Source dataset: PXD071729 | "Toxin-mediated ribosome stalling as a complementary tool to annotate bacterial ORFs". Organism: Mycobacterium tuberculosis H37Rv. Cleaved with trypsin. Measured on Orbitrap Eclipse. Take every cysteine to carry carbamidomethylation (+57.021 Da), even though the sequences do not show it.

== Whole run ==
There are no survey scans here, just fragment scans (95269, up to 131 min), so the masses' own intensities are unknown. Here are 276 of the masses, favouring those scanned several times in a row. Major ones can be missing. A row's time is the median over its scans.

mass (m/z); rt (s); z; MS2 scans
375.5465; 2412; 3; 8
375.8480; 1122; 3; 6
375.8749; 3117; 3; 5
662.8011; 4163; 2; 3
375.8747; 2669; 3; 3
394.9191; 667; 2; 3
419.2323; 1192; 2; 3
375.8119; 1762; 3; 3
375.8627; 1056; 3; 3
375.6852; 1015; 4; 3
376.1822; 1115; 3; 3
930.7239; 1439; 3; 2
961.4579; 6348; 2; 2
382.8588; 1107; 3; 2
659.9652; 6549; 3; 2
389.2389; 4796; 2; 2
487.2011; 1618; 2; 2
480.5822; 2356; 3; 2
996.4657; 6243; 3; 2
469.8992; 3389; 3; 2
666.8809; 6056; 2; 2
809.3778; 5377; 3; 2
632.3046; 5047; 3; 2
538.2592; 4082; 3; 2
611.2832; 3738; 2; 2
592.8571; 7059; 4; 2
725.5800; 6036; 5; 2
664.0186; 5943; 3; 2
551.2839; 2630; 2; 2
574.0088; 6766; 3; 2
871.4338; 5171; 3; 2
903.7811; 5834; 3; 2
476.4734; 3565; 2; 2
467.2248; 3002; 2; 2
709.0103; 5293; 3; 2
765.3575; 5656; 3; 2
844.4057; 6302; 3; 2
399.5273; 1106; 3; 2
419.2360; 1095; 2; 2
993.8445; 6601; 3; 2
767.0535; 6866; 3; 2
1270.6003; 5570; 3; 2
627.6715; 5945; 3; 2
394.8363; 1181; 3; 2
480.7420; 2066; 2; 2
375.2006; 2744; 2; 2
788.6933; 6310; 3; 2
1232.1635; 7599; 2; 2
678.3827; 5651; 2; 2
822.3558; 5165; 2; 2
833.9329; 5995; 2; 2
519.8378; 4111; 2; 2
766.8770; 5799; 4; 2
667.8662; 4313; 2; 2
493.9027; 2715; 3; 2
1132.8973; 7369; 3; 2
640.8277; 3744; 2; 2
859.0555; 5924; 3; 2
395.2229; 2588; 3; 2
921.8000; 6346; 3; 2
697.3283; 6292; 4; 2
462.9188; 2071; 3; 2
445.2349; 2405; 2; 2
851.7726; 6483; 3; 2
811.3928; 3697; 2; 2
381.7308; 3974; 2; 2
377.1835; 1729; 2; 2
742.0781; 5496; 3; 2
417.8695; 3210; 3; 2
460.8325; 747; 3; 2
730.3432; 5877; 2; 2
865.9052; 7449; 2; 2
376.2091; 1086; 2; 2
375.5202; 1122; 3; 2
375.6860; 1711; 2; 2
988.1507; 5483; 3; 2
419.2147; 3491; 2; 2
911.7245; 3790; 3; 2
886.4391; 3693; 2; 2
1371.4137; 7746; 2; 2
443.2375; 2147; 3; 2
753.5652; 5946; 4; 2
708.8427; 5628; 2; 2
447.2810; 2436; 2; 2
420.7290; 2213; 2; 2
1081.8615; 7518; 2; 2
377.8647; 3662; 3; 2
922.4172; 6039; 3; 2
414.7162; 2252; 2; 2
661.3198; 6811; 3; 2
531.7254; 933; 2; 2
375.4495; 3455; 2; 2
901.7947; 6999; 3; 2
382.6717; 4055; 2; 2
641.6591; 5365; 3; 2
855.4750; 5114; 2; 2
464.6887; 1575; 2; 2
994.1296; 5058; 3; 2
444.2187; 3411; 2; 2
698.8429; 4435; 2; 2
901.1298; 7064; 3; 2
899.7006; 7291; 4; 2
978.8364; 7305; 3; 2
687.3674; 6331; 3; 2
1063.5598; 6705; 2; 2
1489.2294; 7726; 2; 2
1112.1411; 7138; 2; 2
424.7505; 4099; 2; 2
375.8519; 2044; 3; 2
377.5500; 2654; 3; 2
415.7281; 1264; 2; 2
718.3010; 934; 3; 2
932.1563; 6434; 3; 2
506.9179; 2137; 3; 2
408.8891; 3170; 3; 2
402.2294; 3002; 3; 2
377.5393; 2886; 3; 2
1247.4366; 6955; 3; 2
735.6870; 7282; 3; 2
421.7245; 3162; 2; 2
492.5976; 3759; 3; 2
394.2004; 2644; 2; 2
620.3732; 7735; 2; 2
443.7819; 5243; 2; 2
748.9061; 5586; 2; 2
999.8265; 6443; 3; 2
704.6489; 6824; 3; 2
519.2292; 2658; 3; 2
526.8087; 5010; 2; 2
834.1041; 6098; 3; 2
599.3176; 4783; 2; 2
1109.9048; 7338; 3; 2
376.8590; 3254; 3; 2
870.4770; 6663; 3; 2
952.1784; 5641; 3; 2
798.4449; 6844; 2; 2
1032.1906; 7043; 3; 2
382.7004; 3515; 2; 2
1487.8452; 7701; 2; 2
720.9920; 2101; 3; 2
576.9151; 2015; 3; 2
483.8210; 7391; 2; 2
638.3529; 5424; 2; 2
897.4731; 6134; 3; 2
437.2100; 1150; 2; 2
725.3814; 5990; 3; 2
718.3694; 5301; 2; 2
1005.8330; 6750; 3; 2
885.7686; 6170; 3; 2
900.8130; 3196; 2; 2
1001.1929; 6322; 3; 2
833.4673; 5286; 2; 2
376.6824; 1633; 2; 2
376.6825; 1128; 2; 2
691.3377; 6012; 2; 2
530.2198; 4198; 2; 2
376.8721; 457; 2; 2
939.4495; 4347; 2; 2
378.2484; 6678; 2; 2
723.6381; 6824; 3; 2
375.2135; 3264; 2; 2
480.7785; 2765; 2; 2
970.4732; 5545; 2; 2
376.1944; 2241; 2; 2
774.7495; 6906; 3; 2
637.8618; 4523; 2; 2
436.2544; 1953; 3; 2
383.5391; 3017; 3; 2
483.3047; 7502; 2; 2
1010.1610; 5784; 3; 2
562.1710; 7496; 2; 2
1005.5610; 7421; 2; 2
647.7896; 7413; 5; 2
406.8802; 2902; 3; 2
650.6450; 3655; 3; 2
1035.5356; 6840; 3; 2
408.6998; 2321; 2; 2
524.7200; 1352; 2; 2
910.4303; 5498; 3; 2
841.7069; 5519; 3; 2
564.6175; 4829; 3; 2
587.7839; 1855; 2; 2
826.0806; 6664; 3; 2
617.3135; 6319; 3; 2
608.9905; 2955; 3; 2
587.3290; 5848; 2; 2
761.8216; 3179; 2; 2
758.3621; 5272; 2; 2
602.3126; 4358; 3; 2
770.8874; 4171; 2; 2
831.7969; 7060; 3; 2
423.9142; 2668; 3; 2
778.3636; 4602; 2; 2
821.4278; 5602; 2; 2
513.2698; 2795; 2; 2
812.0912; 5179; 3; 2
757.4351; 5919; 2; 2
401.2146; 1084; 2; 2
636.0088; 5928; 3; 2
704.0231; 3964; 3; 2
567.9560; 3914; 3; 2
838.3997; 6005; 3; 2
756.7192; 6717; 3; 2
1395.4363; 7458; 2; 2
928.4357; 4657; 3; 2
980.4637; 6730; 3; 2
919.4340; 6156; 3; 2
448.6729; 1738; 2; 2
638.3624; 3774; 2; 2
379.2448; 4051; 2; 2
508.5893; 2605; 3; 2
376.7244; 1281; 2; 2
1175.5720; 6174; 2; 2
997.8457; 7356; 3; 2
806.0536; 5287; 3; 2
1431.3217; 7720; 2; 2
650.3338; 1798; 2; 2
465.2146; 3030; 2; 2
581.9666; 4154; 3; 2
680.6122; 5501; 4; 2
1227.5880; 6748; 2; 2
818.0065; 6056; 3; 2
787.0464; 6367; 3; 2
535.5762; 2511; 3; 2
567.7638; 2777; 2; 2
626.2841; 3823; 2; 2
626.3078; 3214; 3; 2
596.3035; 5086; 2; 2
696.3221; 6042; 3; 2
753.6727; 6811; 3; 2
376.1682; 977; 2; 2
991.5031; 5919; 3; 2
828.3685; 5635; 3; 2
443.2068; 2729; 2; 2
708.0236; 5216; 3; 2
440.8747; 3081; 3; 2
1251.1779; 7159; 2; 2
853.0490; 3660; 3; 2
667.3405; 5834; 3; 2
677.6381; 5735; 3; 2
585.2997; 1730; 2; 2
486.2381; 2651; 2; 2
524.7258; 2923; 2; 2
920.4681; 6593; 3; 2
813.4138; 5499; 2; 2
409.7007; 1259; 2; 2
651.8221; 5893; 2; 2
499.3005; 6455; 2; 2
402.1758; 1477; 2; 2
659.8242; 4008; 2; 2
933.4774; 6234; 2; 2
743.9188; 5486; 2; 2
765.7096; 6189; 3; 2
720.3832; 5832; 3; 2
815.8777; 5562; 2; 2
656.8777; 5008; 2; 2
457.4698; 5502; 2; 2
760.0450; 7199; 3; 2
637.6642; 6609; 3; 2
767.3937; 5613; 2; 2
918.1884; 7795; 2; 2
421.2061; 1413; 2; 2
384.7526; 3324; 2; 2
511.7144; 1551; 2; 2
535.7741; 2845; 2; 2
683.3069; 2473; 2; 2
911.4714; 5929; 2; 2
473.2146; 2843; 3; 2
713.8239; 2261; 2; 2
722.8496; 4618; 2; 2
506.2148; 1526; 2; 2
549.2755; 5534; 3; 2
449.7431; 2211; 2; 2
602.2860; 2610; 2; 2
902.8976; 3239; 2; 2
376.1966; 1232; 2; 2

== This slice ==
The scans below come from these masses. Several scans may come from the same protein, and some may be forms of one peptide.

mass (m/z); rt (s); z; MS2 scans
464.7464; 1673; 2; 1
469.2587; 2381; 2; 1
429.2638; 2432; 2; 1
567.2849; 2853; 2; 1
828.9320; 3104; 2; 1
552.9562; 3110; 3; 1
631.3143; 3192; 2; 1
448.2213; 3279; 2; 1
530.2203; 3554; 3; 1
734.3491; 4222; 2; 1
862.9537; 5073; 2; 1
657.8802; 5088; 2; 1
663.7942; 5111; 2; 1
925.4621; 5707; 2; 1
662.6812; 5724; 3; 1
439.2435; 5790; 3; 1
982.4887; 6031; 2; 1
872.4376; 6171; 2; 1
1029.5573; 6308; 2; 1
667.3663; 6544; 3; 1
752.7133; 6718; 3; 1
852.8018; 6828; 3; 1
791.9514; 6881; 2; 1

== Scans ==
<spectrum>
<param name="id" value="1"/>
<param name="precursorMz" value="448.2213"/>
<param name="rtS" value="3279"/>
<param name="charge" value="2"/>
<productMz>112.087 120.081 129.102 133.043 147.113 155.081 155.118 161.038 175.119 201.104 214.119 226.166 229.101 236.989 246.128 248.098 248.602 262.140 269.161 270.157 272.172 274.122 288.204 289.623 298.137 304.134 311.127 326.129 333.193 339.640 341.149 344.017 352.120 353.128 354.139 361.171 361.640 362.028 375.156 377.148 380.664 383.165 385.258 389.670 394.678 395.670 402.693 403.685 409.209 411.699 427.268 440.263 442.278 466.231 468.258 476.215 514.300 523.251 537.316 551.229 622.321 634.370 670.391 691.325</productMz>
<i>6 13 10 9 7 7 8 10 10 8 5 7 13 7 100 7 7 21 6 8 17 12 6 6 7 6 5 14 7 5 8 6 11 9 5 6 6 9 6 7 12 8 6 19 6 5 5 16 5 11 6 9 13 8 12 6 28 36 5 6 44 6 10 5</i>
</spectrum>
Assignments: immonium F (120.081) | y1-18 (129.102) | a1 (133.043) | y1 (147.113) | internal VGG (214.119) | a2 (246.128) | y2 (262.140) | b2 (274.122) | internal GGFD (377.148) | y3 (409.209) | y4 (466.231) | y5 (523.251) | y6 (622.321)
Interpretation: CIVGGFDK (prob. 0.99)
Protein: Lysine--tRNA ligase 1 (lysS1, P9WFU9)

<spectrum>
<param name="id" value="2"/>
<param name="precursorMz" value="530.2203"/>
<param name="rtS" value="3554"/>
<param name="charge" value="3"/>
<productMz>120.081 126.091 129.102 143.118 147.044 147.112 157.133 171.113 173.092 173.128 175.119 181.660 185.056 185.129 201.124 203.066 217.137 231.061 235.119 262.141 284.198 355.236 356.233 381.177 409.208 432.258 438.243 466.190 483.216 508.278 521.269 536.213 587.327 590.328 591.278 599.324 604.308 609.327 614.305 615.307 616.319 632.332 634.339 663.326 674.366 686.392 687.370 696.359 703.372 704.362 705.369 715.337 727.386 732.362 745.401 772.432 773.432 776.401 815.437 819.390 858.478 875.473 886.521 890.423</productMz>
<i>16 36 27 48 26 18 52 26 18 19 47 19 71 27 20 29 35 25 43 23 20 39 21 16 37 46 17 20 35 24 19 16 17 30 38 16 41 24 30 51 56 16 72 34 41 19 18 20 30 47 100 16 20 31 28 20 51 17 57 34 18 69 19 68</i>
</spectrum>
Assignments: nothing assigned
Interpretation: no peptide assigned

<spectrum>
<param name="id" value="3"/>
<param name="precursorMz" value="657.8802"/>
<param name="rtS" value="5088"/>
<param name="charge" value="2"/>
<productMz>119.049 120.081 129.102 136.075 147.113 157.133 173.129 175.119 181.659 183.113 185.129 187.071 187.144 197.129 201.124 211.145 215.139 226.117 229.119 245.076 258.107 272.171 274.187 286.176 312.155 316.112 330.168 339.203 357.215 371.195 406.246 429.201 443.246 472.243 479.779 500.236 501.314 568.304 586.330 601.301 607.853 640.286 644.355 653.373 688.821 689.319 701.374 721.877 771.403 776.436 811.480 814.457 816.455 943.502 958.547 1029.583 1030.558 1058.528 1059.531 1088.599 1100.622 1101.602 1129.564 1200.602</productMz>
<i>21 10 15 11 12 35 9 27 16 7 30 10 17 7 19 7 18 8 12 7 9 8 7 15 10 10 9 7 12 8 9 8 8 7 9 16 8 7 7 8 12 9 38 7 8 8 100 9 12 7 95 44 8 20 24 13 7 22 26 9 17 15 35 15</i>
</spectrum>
Assignments: immonium F (120.081) | y1 (175.119) | a2 (187.144) | b2-18 (197.129) | b2 (215.139) | y2 (274.187) | b3 (286.176) | b4-18 (339.203) | b4 (357.215) | y8^2 (406.246) | y9^2 (479.779) | y8 (811.480) | y9 (958.547) | y10 (1029.583) | y11 (1100.622)
Interpretation: TLAAFPVAAAQVR (prob. 0.99)
Protein: Prephenate dehydratase (pheA, P9WIC3)
Likely interfering peptide: LAADELGPSWVR (2+), giving b2 (185.129) | b4 (371.195) | b5 (500.236) | y5 (644.355) | y6 (701.374) | y7 (814.457) | y8 (943.502) | y9 (1058.528) | y10 (1129.564) | y11 (1200.602)

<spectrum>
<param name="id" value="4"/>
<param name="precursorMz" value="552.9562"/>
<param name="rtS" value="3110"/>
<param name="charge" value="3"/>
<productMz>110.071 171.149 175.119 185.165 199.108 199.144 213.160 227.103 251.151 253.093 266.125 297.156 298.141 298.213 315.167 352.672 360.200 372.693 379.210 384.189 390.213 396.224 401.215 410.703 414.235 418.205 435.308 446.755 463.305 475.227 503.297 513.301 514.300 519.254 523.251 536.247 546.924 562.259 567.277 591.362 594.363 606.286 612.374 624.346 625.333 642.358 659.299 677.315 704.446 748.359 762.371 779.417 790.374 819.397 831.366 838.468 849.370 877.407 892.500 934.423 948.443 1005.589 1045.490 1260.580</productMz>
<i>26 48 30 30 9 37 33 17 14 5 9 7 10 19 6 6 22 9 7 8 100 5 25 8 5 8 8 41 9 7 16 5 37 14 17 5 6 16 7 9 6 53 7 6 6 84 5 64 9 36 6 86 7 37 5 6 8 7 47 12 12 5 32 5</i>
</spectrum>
Assignments: a2 (171.149) | y1 (175.119) | b2 (199.144) | internal PEA (298.141) | b3 (298.213) | internal VGGT (315.167) | y3 (418.205) | y4 (519.254) | y10^2 (523.251) | b7-18 (594.363) | y5 (606.286) | b7 (612.374) | y7 (748.359) | y8 (819.397) | b9 (838.468) | y9 (948.443) | y10 (1045.490) | y13 (1260.580)
Interpretation: VVVVGGTPEAAASTNER (prob. 0.99)
Protein: 3-oxoacyl-[acyl-carrier-protein] reductase [NADH] (fabG4, I6Y778)
Likely interfering peptide: VLIHQLPER (2+), giving b2 (213.160) | y3 (401.215) | b4 (463.305) | y4 (514.300) | b5 (591.362) | y5 (642.358) | b6 (704.446) | y6 (779.417) | y7 (892.500) | y8 (1005.589)

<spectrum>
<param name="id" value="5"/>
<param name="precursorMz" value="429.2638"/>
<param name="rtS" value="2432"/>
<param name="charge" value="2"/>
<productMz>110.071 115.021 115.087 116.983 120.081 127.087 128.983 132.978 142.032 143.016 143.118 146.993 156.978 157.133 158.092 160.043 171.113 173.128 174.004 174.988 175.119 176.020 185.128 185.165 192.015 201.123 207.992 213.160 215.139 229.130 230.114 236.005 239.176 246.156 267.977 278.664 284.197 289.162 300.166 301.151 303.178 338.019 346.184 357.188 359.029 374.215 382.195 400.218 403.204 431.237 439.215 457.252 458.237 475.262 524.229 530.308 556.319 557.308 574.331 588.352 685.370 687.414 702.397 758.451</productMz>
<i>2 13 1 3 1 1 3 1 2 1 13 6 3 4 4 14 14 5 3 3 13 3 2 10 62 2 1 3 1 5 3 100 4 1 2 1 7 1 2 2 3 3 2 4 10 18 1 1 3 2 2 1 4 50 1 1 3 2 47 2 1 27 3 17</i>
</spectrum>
Assignments: a2 (143.118) | internal AI-28 (157.133) | y1-17 (158.092) | b2 (171.113) | internal VT-28 (173.128) | y1 (175.119) | internal AI (185.128) | internal IV-28 (185.165) | internal VT (201.123) | internal IV (213.160) | y2-17 (229.130) | internal TGA (230.114) | y2 (246.156) | y6-18^2 (278.664) | b3 (284.197) | y3-17 (300.166) | internal TGAA (301.151) | y4-17 (357.188) | y4 (374.215) | y5-18 (457.252) | y5-17 (458.237) | y5 (475.262) | y6-18 (556.319) | y6-17 (557.308) | y6 (574.331) | y7 (687.414) | y8 (758.451)
Interpretation: VAIVTGAAR (prob. 0.99)
Protein: 3-oxoacyl-[acyl-carrier-protein] reductase [NADH] (fabG4, I6Y778)

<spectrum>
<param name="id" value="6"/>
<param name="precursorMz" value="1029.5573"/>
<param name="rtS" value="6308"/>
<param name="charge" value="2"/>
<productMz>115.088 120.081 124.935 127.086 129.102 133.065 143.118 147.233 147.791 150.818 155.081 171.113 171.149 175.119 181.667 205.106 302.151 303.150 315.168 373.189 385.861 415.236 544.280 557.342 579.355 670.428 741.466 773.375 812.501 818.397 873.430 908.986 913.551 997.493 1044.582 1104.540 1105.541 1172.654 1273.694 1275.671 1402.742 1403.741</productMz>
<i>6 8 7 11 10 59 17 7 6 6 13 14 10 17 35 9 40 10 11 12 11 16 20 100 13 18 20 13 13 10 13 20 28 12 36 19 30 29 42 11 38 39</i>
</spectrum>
Assignments: immonium F (120.081) | internal PG-28 (127.086) | a2 (143.118) | internal PG (155.081) | b2 (171.113) | y1 (175.119) | internal PGF (302.151) | internal APGF (373.189) | internal PGFI (415.236) | internal PGFIE (544.280) | y5 (557.342) | y6 (670.428) | y7 (741.466) | y8 (812.501) | y17^2 (908.986) | y9 (913.551) | b10-17 (997.493) | y10 (1044.582) | y11 (1172.654) | y12 (1273.694) | y13 (1402.742) | y13 13C (1403.741)
Interpretation: AVAPGFIETQMTAAIPLATR (prob. 0.99)
Protein: 3-oxoacyl-[acyl-carrier-protein] reductase [NADH] (fabG4, I6Y778)

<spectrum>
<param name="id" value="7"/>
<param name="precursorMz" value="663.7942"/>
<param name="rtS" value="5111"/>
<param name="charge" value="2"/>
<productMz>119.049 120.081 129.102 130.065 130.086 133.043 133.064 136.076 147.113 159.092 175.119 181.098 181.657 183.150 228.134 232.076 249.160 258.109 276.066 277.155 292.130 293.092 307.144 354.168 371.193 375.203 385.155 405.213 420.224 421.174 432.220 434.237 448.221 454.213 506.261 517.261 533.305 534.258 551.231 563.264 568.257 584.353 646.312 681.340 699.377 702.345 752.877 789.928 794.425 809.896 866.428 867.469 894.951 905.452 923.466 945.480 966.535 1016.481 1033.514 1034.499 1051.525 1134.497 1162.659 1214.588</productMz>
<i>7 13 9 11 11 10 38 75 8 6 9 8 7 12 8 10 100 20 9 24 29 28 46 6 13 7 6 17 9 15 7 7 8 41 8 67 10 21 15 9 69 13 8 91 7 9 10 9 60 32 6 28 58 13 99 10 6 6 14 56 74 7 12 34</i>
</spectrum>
Assignments: immonium C(cam) (133.043) | immonium Y (136.076) | immonium W (159.092) | b3 (228.134) | y2-17 (276.066) | y2 (293.092) | a5 (420.224) | b5 (448.221) | b10-18 (1016.481) | b10 (1034.499)
Interpretation: LGGGYIDTWACN (prob. 0.90)
Protein: Protein Rv1269c (Rv1269c, P9WM45)
Likely interfering peptide: IYQEIINFCK (2+), giving y1 (147.113) | b2 (277.155) | y2 (307.144) | b3 (405.213) | y3 (454.213) | b4 (534.258) | y4 (568.257) | y5 (681.340) | y6 (794.425) | y7 (923.466) | y8 (1051.525) | y9 (1214.588)

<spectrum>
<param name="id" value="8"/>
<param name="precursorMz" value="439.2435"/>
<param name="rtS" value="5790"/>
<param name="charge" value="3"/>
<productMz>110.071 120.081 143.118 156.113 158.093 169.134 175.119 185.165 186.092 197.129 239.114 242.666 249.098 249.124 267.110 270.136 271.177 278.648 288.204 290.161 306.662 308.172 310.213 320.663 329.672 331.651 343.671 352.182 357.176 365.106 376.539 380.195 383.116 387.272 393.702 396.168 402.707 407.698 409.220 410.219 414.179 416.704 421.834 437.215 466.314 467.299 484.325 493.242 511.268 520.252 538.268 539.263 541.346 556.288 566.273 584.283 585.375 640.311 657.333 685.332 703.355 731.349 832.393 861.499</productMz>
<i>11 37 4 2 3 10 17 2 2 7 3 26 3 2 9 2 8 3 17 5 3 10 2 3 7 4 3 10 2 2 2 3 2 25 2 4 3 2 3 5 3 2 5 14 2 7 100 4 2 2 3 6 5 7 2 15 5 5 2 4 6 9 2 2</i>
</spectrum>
Assignments: immonium H (110.071) | immonium F (120.081) | a2 (143.118) | y1-17 (158.093) | internal PV-28 (169.134) | y1 (175.119) | internal PV (197.129) | internal HE-28 (239.114) | y4^2 (242.666) | internal HE-18 (249.098) | internal FT (249.124) | internal HE (267.110) | y2-17 (271.177) | y2 (288.204) | b3-18 (290.161) | b3 (308.172) | internal PVL (310.213) | b6-18^2 (357.176) | internal LHE (380.195) | y3 (387.272) | internal HEF-18 (396.168) | b7-18^2 (407.698) | a4 (409.220) | internal HEF (414.179) | b7^2 (416.704) | b4 (437.215) | y4-18 (466.314) | y4-17 (467.299) | y4 (484.325) | internal FFTP (493.242) | a5 (556.288) | b5-18 (566.273) | b5 (584.283) | y5 (585.375) | a6 (703.355) | b6 (731.349) | b7 (832.393) | y7-18 (861.499)
Interpretation: GLHEFFTPVLR (prob. 0.99)
Protein: 3-oxoacyl-[acyl-carrier-protein] reductase [NADH] (fabG4, I6Y778)

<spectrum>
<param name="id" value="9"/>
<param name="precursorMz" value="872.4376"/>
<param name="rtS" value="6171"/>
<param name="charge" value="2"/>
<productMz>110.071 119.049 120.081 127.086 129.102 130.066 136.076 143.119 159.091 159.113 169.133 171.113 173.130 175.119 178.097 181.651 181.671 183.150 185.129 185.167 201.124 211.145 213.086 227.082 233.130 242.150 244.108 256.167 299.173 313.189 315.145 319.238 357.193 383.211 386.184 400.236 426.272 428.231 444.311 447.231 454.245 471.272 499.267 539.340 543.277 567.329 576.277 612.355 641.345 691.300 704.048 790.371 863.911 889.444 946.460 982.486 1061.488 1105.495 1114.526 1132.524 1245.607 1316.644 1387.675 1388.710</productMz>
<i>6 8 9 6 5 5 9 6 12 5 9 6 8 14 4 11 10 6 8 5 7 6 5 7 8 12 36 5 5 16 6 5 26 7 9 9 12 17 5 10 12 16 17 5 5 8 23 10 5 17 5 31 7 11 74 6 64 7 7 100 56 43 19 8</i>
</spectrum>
Assignments: internal GL-28 (143.119) | immonium W (159.091) | internal GL (171.113) | y1 (175.119) | internal LA (185.129) | internal GLA (242.150) | b2 (244.108) | internal LAA (256.167) | internal GLAA (313.189) | b3 (357.193) | a4 (400.236) | b4 (428.231) | y4 (447.231) | a5 (471.272) | b5 (499.267) | y5 (576.277) | b6 (612.355) | y6 (691.300) | y7 (790.371) | y8 (889.444) | y9 (946.460) | y10 (1061.488) | y11 (1132.524) | y12 (1245.607) | y13 (1316.644) | y14 (1387.675)
Interpretation: WGLAALADGVVDESNAR (prob. 0.99)
Protein: Prephenate dehydratase (pheA, P9WIC3)

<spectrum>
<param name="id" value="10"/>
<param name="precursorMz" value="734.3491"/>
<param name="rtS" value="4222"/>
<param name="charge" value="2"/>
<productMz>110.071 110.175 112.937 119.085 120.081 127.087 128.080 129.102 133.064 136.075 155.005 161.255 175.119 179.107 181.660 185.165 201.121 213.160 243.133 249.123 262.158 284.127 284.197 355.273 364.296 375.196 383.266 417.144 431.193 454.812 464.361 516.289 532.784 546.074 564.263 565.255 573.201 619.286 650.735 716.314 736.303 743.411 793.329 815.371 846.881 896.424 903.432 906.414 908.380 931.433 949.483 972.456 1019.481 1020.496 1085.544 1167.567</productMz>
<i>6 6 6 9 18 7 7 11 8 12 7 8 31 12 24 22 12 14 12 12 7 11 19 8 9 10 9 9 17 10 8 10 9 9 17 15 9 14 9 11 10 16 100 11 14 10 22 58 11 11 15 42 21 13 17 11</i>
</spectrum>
Assignments: immonium F (120.081) | y1 (175.119) | b3-18 (284.127) | internal LIG (284.197) | b4-18 (431.193) | y4 (564.263) | y6 (736.303) | y7 (793.329) | y8 (906.414) | y9 (1019.481)
Interpretation: EATFLIGGDQCTR (prob. 0.99)
Protein: Lipoyl synthase (lipA, P9WK91)

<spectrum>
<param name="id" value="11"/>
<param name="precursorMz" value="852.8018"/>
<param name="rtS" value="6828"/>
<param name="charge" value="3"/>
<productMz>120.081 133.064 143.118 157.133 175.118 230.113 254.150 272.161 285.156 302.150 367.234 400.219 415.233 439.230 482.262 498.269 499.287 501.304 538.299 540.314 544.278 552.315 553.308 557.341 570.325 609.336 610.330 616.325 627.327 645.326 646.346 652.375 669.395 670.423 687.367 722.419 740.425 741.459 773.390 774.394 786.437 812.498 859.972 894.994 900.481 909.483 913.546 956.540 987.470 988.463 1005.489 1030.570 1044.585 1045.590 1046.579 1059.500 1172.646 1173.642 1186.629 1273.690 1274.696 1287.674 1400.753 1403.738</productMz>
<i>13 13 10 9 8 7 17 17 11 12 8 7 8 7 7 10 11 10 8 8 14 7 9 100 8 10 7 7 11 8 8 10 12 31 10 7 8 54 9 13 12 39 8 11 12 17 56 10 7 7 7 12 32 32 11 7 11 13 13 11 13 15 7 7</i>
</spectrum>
Against scan 6, this peptide measures about 498.28 Da heavier. Shared peaks include that scan's y5, y6, y7, y8, y9, y10, y11 and y12. Moved by the same mass: scan 6's b2 to 669.395 (b7 here).
Assignments: immonium F (120.081) | a2 (143.118) | y1 (175.118) | internal TQ (230.113) | b3-18 (254.150) | b3 (272.161) | internal NAV (285.156) | internal PGF (302.150) | b4-18 (367.234) | internal TINA (400.219) | internal PGFI (415.233) | b5-17 (482.262) | b5 (499.287) | y5-17 (540.314) | internal PGFIE (544.278) | b6-18 (552.315) | y5 (557.341) | b6 (570.325) | internal PGFIET (645.326) | b7 (669.395) | y6 (670.423) | b8-18 (722.419) | b8 (740.425) | y7 (741.459) | y8 (812.498) | y9 (913.546) | y10 (1044.585) | y10 13C (1045.590) | y11 (1172.646) | y11 13C (1173.642) | y12 (1273.690) | y12 13C (1274.696)
Interpretation: GITINAVAPGFIETQMTAAIPLATR (prob. 0.99)
Protein: 3-oxoacyl-[acyl-carrier-protein] reductase [NADH] (fabG4, I6Y778)

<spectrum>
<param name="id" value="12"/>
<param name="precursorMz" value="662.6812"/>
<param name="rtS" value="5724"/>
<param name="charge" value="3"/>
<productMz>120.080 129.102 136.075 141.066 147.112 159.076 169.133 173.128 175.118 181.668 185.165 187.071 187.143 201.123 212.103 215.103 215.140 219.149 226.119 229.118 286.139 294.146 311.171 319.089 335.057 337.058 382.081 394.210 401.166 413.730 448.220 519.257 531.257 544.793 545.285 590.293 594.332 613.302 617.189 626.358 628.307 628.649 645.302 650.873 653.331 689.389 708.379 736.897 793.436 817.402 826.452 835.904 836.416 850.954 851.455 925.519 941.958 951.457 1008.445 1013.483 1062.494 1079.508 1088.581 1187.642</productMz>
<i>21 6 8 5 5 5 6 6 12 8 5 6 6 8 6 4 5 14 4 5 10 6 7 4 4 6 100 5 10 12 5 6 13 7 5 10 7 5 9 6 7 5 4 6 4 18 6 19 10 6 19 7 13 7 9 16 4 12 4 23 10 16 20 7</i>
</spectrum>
Assignments: immonium Y (136.075) | a2 (159.076) | y1 (175.118) | b2 (187.071) | b3 (286.139) | b4 (401.166) | y8^2 (413.730) | y10^2 (544.793) | y11^2 (594.332) | y12^2 (650.873) | y7 (689.389) | y13^2 (708.379) | y14^2 (736.897) | y15^2 (793.436) | y8 (826.452) | y16^2 (850.954) | y16^2 13C (851.455) | y9 (925.519) | y10 (1088.581) | y11 (1187.642)
Interpretation: ADVDLGDIVYVHGAVISSR (prob. 0.99)
Protein: Lysine--tRNA ligase 1 (lysS1, P9WFU9)
Likely interfering peptide: FVQDFVAAWDK (2+), giving y1 (147.112) | y3 (448.220) | y4 (519.257) | y5 (590.293) | y8 (951.457) | y9 (1079.508)

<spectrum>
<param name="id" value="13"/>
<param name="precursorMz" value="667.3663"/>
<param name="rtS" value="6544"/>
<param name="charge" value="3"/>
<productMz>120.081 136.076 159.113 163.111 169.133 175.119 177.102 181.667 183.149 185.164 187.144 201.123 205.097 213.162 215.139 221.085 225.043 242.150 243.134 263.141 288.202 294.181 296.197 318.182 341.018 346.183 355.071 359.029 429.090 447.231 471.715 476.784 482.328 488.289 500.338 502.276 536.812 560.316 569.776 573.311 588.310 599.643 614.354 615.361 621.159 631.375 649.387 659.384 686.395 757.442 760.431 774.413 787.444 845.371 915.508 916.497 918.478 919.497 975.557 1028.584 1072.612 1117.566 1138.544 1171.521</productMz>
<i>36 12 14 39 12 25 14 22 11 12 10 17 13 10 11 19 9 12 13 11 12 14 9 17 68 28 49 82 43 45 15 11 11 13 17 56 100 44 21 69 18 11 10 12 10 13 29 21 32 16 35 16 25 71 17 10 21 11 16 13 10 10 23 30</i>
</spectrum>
Assignments: immonium F (120.081) | y1 (175.119) | a2 (177.102) | b2 (205.097) | internal LAG (242.150) | b3 (318.182) | b4 (447.231) | y6 (502.276) | y7 (573.311) | y8 (686.395) | y9 (787.444) | y10 (915.508) | y11 (1028.584)
Interpretation: GFLEVETPVLQTLAGGAAAR (prob. 0.99)
Protein: Lysine--tRNA ligase 1 (lysS1, P9WFU9)

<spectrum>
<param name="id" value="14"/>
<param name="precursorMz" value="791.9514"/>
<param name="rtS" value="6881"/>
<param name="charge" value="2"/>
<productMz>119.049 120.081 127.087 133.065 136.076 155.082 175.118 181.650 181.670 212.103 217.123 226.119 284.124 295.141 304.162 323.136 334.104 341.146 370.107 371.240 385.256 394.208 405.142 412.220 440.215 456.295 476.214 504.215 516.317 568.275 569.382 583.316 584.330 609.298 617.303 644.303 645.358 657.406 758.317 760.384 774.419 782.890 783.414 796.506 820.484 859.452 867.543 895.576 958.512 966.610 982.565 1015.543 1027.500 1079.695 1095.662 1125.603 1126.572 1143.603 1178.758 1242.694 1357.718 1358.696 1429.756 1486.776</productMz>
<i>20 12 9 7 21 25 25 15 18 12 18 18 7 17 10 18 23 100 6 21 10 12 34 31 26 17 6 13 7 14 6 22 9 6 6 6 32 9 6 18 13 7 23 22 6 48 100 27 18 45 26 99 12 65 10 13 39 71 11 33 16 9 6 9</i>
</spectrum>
Assignments: y1 (175.118) | b2 (334.104) | y3 (385.256) | b3 (405.142) | y4 (456.295) | a4 (476.214) | b4 (504.215) | y5 (569.382) | b5 (617.303) | y7 (796.506) | y8 (895.576) | y9 (966.610) | y10 (1079.695) | y11 (1178.758)
Interpretation: W(diox)DAVLAVNLLAPLR (prob. 0.85)
Protein: 3-oxoacyl-[acyl-carrier-protein] reductase [NADH] (fabG4, I6Y778)

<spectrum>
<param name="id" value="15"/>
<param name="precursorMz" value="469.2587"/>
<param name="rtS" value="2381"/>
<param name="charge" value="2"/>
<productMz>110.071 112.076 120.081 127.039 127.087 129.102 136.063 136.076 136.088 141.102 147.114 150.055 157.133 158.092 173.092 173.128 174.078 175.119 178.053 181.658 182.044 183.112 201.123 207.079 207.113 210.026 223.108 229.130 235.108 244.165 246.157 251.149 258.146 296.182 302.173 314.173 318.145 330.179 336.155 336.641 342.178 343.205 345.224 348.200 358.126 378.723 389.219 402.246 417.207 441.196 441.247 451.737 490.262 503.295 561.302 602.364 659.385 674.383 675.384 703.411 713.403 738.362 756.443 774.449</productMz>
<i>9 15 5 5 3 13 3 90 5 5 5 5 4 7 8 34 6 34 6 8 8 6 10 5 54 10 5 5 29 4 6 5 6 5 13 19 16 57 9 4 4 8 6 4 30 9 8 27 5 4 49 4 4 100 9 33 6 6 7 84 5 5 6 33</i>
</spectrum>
Assignments: immonium Y (136.076) | y1-17 (158.092) | internal AT (173.092) | internal TV-28 (173.128) | y1 (175.119) | internal TV-18 (183.112) | internal TV (201.123) | a2 (207.113) | y2-17 (229.130) | b2 (235.108) | y2 (246.157) | internal VTG (258.146) | internal TVT (302.173) | b3-18 (318.145) | b3 (336.155) | y7-18^2 (343.205) | y3 (345.224) | y8-18^2 (378.723) | y4 (402.246) | y5 (503.295) | y6 (602.364) | y7 (703.411) | y8-18 (756.443) | y8 (774.449)
Interpretation: YATVTGVAR (prob. 0.99)
Protein: Lipoyl synthase (lipA, P9WK91)

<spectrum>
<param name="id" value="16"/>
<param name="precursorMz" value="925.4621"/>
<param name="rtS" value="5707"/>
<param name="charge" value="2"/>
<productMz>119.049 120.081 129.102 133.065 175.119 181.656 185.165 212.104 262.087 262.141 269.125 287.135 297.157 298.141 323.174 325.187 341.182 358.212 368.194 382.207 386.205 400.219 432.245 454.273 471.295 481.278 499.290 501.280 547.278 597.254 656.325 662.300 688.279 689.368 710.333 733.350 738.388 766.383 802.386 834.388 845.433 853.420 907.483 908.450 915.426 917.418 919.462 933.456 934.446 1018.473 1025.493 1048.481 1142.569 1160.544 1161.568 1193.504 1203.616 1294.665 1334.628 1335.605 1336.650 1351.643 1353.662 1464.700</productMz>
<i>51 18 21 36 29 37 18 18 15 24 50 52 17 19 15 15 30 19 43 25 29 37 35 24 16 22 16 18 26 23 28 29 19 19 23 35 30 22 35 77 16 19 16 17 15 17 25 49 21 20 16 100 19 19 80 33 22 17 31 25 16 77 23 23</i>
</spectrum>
Assignments: a2 (129.102) | y2 (262.141) | internal GGTA (287.135) | b4-18 (297.157) | a5 (358.212) | b5-18 (368.194) | b5 (386.205) | y4 (432.245) | a6 (471.295) | b6-18 (481.278) | b6 (499.290) | y5 (547.278) | y6 (662.300) | b7 (689.368) | y8 (834.388) | y9 (933.456) | y10 (1048.481) | y11 (1161.568) | y12-17 (1334.628) | y12 (1351.643)
Interpretation: VGGTALW(kyn)LDVTADDAVDK (prob. 0.90)
Protein: 3-oxoacyl-[acyl-carrier-protein] reductase [NADH] (fabG4, I6Y778)

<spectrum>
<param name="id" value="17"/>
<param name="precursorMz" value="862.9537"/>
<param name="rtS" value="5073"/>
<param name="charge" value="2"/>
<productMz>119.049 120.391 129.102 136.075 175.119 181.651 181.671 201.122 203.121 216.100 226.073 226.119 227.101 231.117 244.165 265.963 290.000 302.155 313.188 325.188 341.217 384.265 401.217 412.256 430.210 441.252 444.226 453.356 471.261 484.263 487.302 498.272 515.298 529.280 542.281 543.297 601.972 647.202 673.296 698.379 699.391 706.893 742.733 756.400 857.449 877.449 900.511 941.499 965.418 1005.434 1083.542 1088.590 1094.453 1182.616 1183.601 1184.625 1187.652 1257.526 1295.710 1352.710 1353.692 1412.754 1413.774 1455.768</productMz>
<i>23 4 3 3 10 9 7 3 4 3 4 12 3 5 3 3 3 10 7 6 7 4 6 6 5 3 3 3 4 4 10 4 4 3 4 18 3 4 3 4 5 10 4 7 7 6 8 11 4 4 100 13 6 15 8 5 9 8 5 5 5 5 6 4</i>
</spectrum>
Assignments: y1 (175.119) | a2 (203.121) | internal PE (227.101) | b2 (231.117) | b3 (302.155) | internal ALQ (313.188) | internal AGLV (341.217) | b5 (430.210) | y4 (487.302) | y10^2 (542.281) | b6 (543.297) | y6 (699.391) | y7 (756.400) | y8 (857.449) | y10 (1083.542) | y11 (1182.616) | y12 (1295.710) | y13 (1352.710)
Interpretation: MVAAGLVPETGPDALQR (prob. 0.99)
Protein: Prephenate dehydratase (pheA, P9WIC3)

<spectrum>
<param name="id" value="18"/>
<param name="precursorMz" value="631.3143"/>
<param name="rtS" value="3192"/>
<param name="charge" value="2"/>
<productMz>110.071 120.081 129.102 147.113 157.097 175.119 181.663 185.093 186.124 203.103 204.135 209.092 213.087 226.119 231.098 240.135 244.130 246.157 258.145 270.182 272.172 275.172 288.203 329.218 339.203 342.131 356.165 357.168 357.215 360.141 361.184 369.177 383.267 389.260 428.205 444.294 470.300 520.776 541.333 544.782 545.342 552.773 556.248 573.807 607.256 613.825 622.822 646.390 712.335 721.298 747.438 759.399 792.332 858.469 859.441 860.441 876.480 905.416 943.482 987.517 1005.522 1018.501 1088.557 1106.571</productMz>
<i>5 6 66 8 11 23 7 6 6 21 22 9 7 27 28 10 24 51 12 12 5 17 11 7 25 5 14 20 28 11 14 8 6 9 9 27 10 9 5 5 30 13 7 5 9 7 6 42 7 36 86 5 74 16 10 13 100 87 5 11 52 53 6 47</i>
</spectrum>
Assignments: y1 (175.119) | b2-18 (226.119) | b2 (244.130) | y2 (246.157) | a3 (329.218) | b3-18 (339.203) | b3 (357.215) | y3 (361.184) | b4 (470.300) | b5 (541.333) | y10^2 (573.807) | y5 (607.256) | y6 (721.298) | y7 (792.332) | y8 (905.416) | y9 (1018.501)
Interpretation: DKLLANMDDAR (prob. 0.99)
Protein: 3-oxoacyl-[acyl-carrier-protein] reductase [NADH] (fabG4, I6Y778)
Likely interfering peptide: GVTEETTTGVLR (2+), giving b2 (157.097) | b3 (258.145) | y2 (288.203) | y4 (444.294) | y5 (545.342) | y6 (646.390) | y7 (747.438) | y8 (876.480) | y9 (1005.522) | b11 (1088.557) | y10 (1106.571)

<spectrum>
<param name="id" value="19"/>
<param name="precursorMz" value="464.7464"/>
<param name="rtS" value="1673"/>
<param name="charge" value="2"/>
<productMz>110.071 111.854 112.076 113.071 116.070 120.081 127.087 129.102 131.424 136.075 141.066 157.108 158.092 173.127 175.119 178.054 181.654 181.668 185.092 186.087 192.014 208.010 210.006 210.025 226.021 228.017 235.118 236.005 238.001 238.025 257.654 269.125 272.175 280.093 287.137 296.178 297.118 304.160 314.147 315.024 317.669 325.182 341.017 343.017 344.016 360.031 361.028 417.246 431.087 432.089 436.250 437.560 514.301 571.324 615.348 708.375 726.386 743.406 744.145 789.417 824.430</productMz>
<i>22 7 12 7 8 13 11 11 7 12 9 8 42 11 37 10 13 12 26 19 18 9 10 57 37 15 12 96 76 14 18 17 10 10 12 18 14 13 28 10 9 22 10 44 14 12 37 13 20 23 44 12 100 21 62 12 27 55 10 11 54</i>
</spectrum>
Assignments: y1-18 (157.108) | a2 (158.092) | y1 (175.119) | b2 (186.087) | y4^2 (257.654) | y2-17 (287.137) | b3-17 (297.118) | y2 (304.160) | b3 (314.147) | y3 (417.246) | y4 (514.301) | y5 (615.348) | y6-17 (726.386) | y6 (743.406)
Interpretation: NAQTPIER (prob. 0.99)
Protein: Lipoyl synthase (lipA, P9WK91)

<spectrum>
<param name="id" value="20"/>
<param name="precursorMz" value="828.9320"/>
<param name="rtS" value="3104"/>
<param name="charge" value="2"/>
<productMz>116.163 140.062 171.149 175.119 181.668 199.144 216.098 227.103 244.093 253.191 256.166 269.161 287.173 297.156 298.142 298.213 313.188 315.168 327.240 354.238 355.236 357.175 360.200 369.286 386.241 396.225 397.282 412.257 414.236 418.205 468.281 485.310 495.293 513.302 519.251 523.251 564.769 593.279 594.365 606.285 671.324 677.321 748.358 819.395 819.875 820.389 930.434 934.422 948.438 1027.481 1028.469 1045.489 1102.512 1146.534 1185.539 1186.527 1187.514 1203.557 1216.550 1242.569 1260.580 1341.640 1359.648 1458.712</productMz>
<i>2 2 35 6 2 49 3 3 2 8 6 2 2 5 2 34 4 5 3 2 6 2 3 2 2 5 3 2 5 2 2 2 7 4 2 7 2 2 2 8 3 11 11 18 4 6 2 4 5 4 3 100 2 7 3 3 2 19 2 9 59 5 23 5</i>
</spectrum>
Same neutral mass as scan 4, in a different charge state and at about the same time. The peaks in common include scan 4's y4, y5, y7, y8, y9, y10, y10^2 and y13.
Assignments: a2 (171.149) | y1 (175.119) | b2 (199.144) | internal TN (216.098) | internal PE (227.103) | internal NE (244.093) | internal VVG (256.166) | internal PEA (298.142) | b3 (298.213) | internal VVGG (313.188) | internal VGGT (315.168) | internal VVVG (355.236) | a4 (369.286) | b4 (397.282) | y3 (418.205) | y4 (519.251) | y10^2 (523.251) | y11-18^2 (564.769) | y12-18^2 (593.279) | b7-18 (594.365) | y5 (606.285) | y14-18^2 (671.324) | y6 (677.321) | y7 (748.358) | y8 (819.395) | y9-18 (930.434) | y9 (948.438) | y10-18 (1027.481) | y10-17 (1028.469) | y10 (1045.489) | y11 (1146.534) | y12-18 (1185.539) | y12-17 (1186.527) | y12 (1203.557) | y13-18 (1242.569) | y13 (1260.580) | y14-18 (1341.640) | y14 (1359.648) | y15 (1458.712)
Interpretation: VVVVGGTPEAAASTNER (prob. 0.99)
Protein: 3-oxoacyl-[acyl-carrier-protein] reductase [NADH] (fabG4, I6Y778)

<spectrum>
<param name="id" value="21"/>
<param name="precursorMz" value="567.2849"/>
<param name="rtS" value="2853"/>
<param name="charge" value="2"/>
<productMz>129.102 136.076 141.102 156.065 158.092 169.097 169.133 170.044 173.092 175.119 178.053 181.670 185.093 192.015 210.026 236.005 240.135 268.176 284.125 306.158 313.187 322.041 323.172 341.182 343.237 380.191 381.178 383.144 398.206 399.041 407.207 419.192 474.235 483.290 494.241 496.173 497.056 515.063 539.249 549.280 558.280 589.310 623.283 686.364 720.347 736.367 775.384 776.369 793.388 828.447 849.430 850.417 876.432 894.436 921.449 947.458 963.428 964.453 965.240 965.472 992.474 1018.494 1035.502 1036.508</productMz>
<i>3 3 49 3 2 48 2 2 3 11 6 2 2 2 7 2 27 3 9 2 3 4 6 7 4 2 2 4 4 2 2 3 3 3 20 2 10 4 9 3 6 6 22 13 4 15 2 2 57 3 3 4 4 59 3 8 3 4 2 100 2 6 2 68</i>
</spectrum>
Assignments: a2 (141.102) | y1-17 (158.092) | b2 (169.097) | internal AT (173.092) | y1 (175.119) | b3 (240.135) | y2 (306.158) | a4 (313.187) | b4-18 (323.172) | b4 (341.182) | b5-18 (380.191) | b5 (398.206) | y3 (407.207) | y9-18^2 (474.235) | y4 (494.241) | prec-18^2 (558.280) | y5 (623.283) | y6 (736.367) | y7-18 (775.384) | y7 (793.388) | y8-18 (876.432) | y8 (894.436) | y9-18 (947.458) | y9 (965.472) | y10-18 (1018.494) | y10 (1036.508)
Interpretation: PAATGLESTMR (prob. 0.99)
Protein: 3-oxoacyl-[acyl-carrier-protein] reductase [NADH] (fabG4, I6Y778)

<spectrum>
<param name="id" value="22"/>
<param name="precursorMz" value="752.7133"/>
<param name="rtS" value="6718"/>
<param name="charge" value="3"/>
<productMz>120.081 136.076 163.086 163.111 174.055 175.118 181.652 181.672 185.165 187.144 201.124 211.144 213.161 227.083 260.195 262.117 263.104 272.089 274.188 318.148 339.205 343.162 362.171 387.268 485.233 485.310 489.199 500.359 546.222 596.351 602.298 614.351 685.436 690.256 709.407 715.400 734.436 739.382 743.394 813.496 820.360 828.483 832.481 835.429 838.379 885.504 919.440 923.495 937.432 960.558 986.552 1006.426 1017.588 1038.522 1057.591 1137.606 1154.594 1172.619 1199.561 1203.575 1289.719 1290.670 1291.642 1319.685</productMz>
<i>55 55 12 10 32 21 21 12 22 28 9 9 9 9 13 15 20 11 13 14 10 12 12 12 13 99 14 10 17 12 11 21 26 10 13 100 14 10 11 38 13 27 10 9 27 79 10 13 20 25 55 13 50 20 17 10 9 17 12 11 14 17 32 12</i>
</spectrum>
Assignments: immonium F (120.081) | a1 (163.086) | internal LV-28 (185.165) | internal LV (213.161) | y2 (260.195) | b2 (262.117) | internal FD (263.104) | internal PAGL (339.205) | internal VFD (362.171) | y5 (485.310) | y6 (614.351) | y7 (715.400) | b8-18 (820.360) | y8 (828.483) | b8 (838.379) | y9 (885.504) | b9-18 (919.440) | b9 (937.432) | y10 (986.552) | y11 (1057.591) | y12-18 (1154.594) | y12 (1172.619) | y13 (1319.685)
Interpretation: W(kyn)ADSFGGLVFDATGITEPAGLK (prob. 0.90)
Protein: 3-oxoacyl-[acyl-carrier-protein] reductase [NADH] (fabG4, I6Y778)

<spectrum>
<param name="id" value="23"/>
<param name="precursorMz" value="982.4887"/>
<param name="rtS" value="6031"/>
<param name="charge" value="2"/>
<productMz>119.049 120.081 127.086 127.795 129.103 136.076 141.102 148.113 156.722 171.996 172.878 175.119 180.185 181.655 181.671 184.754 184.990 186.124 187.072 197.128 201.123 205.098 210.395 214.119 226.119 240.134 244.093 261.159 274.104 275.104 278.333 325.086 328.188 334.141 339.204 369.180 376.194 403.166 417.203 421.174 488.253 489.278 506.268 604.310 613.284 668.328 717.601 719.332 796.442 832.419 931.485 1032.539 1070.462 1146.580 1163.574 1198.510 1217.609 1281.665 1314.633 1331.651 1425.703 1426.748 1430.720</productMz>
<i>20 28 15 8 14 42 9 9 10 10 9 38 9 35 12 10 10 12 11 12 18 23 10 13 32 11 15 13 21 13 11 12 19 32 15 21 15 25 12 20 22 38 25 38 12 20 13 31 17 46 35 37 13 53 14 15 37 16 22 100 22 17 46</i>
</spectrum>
Assignments: immonium F (120.081) | y1 (175.119) | internal VN-28 (186.124) | internal GE (187.072) | internal SI (201.123) | b2 (205.098) | internal VN (214.119) | internal GES (274.104) | internal VLD (328.188) | b3 (334.141) | y3 (376.194) | b4-18 (403.166) | b4 (421.174) | y4 (489.278) | y5 (604.310) | y6 (719.332) | y7 (832.419) | y8 (931.485) | y9 (1032.539) | y10 (1146.580) | y11 (1217.609) | y12-17 (1314.633) | y12 (1331.651) | y13 (1430.720)
Interpretation: FGESIVNANTVLDDLNSR (prob. 0.99)
Protein: Mce-family protein Mce1A (mce1A, Q79FZ9)

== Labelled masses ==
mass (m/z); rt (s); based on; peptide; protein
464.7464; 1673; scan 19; NAQTPIER; lipA
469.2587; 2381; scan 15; YATVTGVAR; lipA
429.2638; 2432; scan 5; VAIVTGAAR; fabG4
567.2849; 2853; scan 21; PAATGLESTMR; fabG4
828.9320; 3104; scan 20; VVVVGGTPEAAASTNER; fabG4
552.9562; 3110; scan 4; VVVVGGTPEAAASTNER; fabG4
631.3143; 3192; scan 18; DKLLANMDDAR; fabG4
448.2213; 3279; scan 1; CIVGGFDK; lysS1
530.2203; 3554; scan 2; unknown; -
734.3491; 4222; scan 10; EATFLIGGDQCTR; lipA
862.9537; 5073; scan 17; MVAAGLVPETGPDALQR; pheA
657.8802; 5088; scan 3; TLAAFPVAAAQVR; pheA
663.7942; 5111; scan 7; LGGGYIDTWACN; Rv1269c
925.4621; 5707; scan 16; VGGTALW(kyn)LDVTADDAVDK; fabG4
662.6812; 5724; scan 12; ADVDLGDIVYVHGAVISSR; lysS1
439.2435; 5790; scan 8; GLHEFFTPVLR; fabG4
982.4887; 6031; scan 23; FGESIVNANTVLDDLNSR; mce1A
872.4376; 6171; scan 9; WGLAALADGVVDESNAR; pheA
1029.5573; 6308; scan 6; AVAPGFIETQMTAAIPLATR; fabG4
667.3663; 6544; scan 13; GFLEVETPVLQTLAGGAAAR; lysS1
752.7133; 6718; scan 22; W(kyn)ADSFGGLVFDATGITEPAGLK; fabG4
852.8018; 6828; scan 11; GITINAVAPGFIETQMTAAIPLATR; fabG4
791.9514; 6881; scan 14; W(diox)DAVLAVNLLAPLR; fabG4

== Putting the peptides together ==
- Scans 1, 12 and 13: 3 peptides of Lysine--tRNA ligase 1 (lysS1, P9WFU9). These scans cover residues 109-127, 196-215 and 241-248 of its 505 residues.
- Scans 3, 9 and 17: 3 peptides of Prephenate dehydratase (pheA, P9WIC3). These scans cover residues 21-37, 110-122 and 165-181 of its 321 residues.
- Scans 4, 5, 6, 8, 11, 14, 16, 18, 20, 21 and 22: 10 peptides of 3-oxoacyl-[acyl-carrier-protein] reductase [NADH] (fabG4, I6Y778). These scans cover residues 79-111, 119-135, 169-179, 215-223, 259-276, 301-325 and 382-406 of its 454 residues.
- Scans 10, 15 and 19: 3 peptides of Lipoyl synthase (lipA, P9WK91). These scans cover residues 17-24, 71-83 and 117-125 of its 311 residues.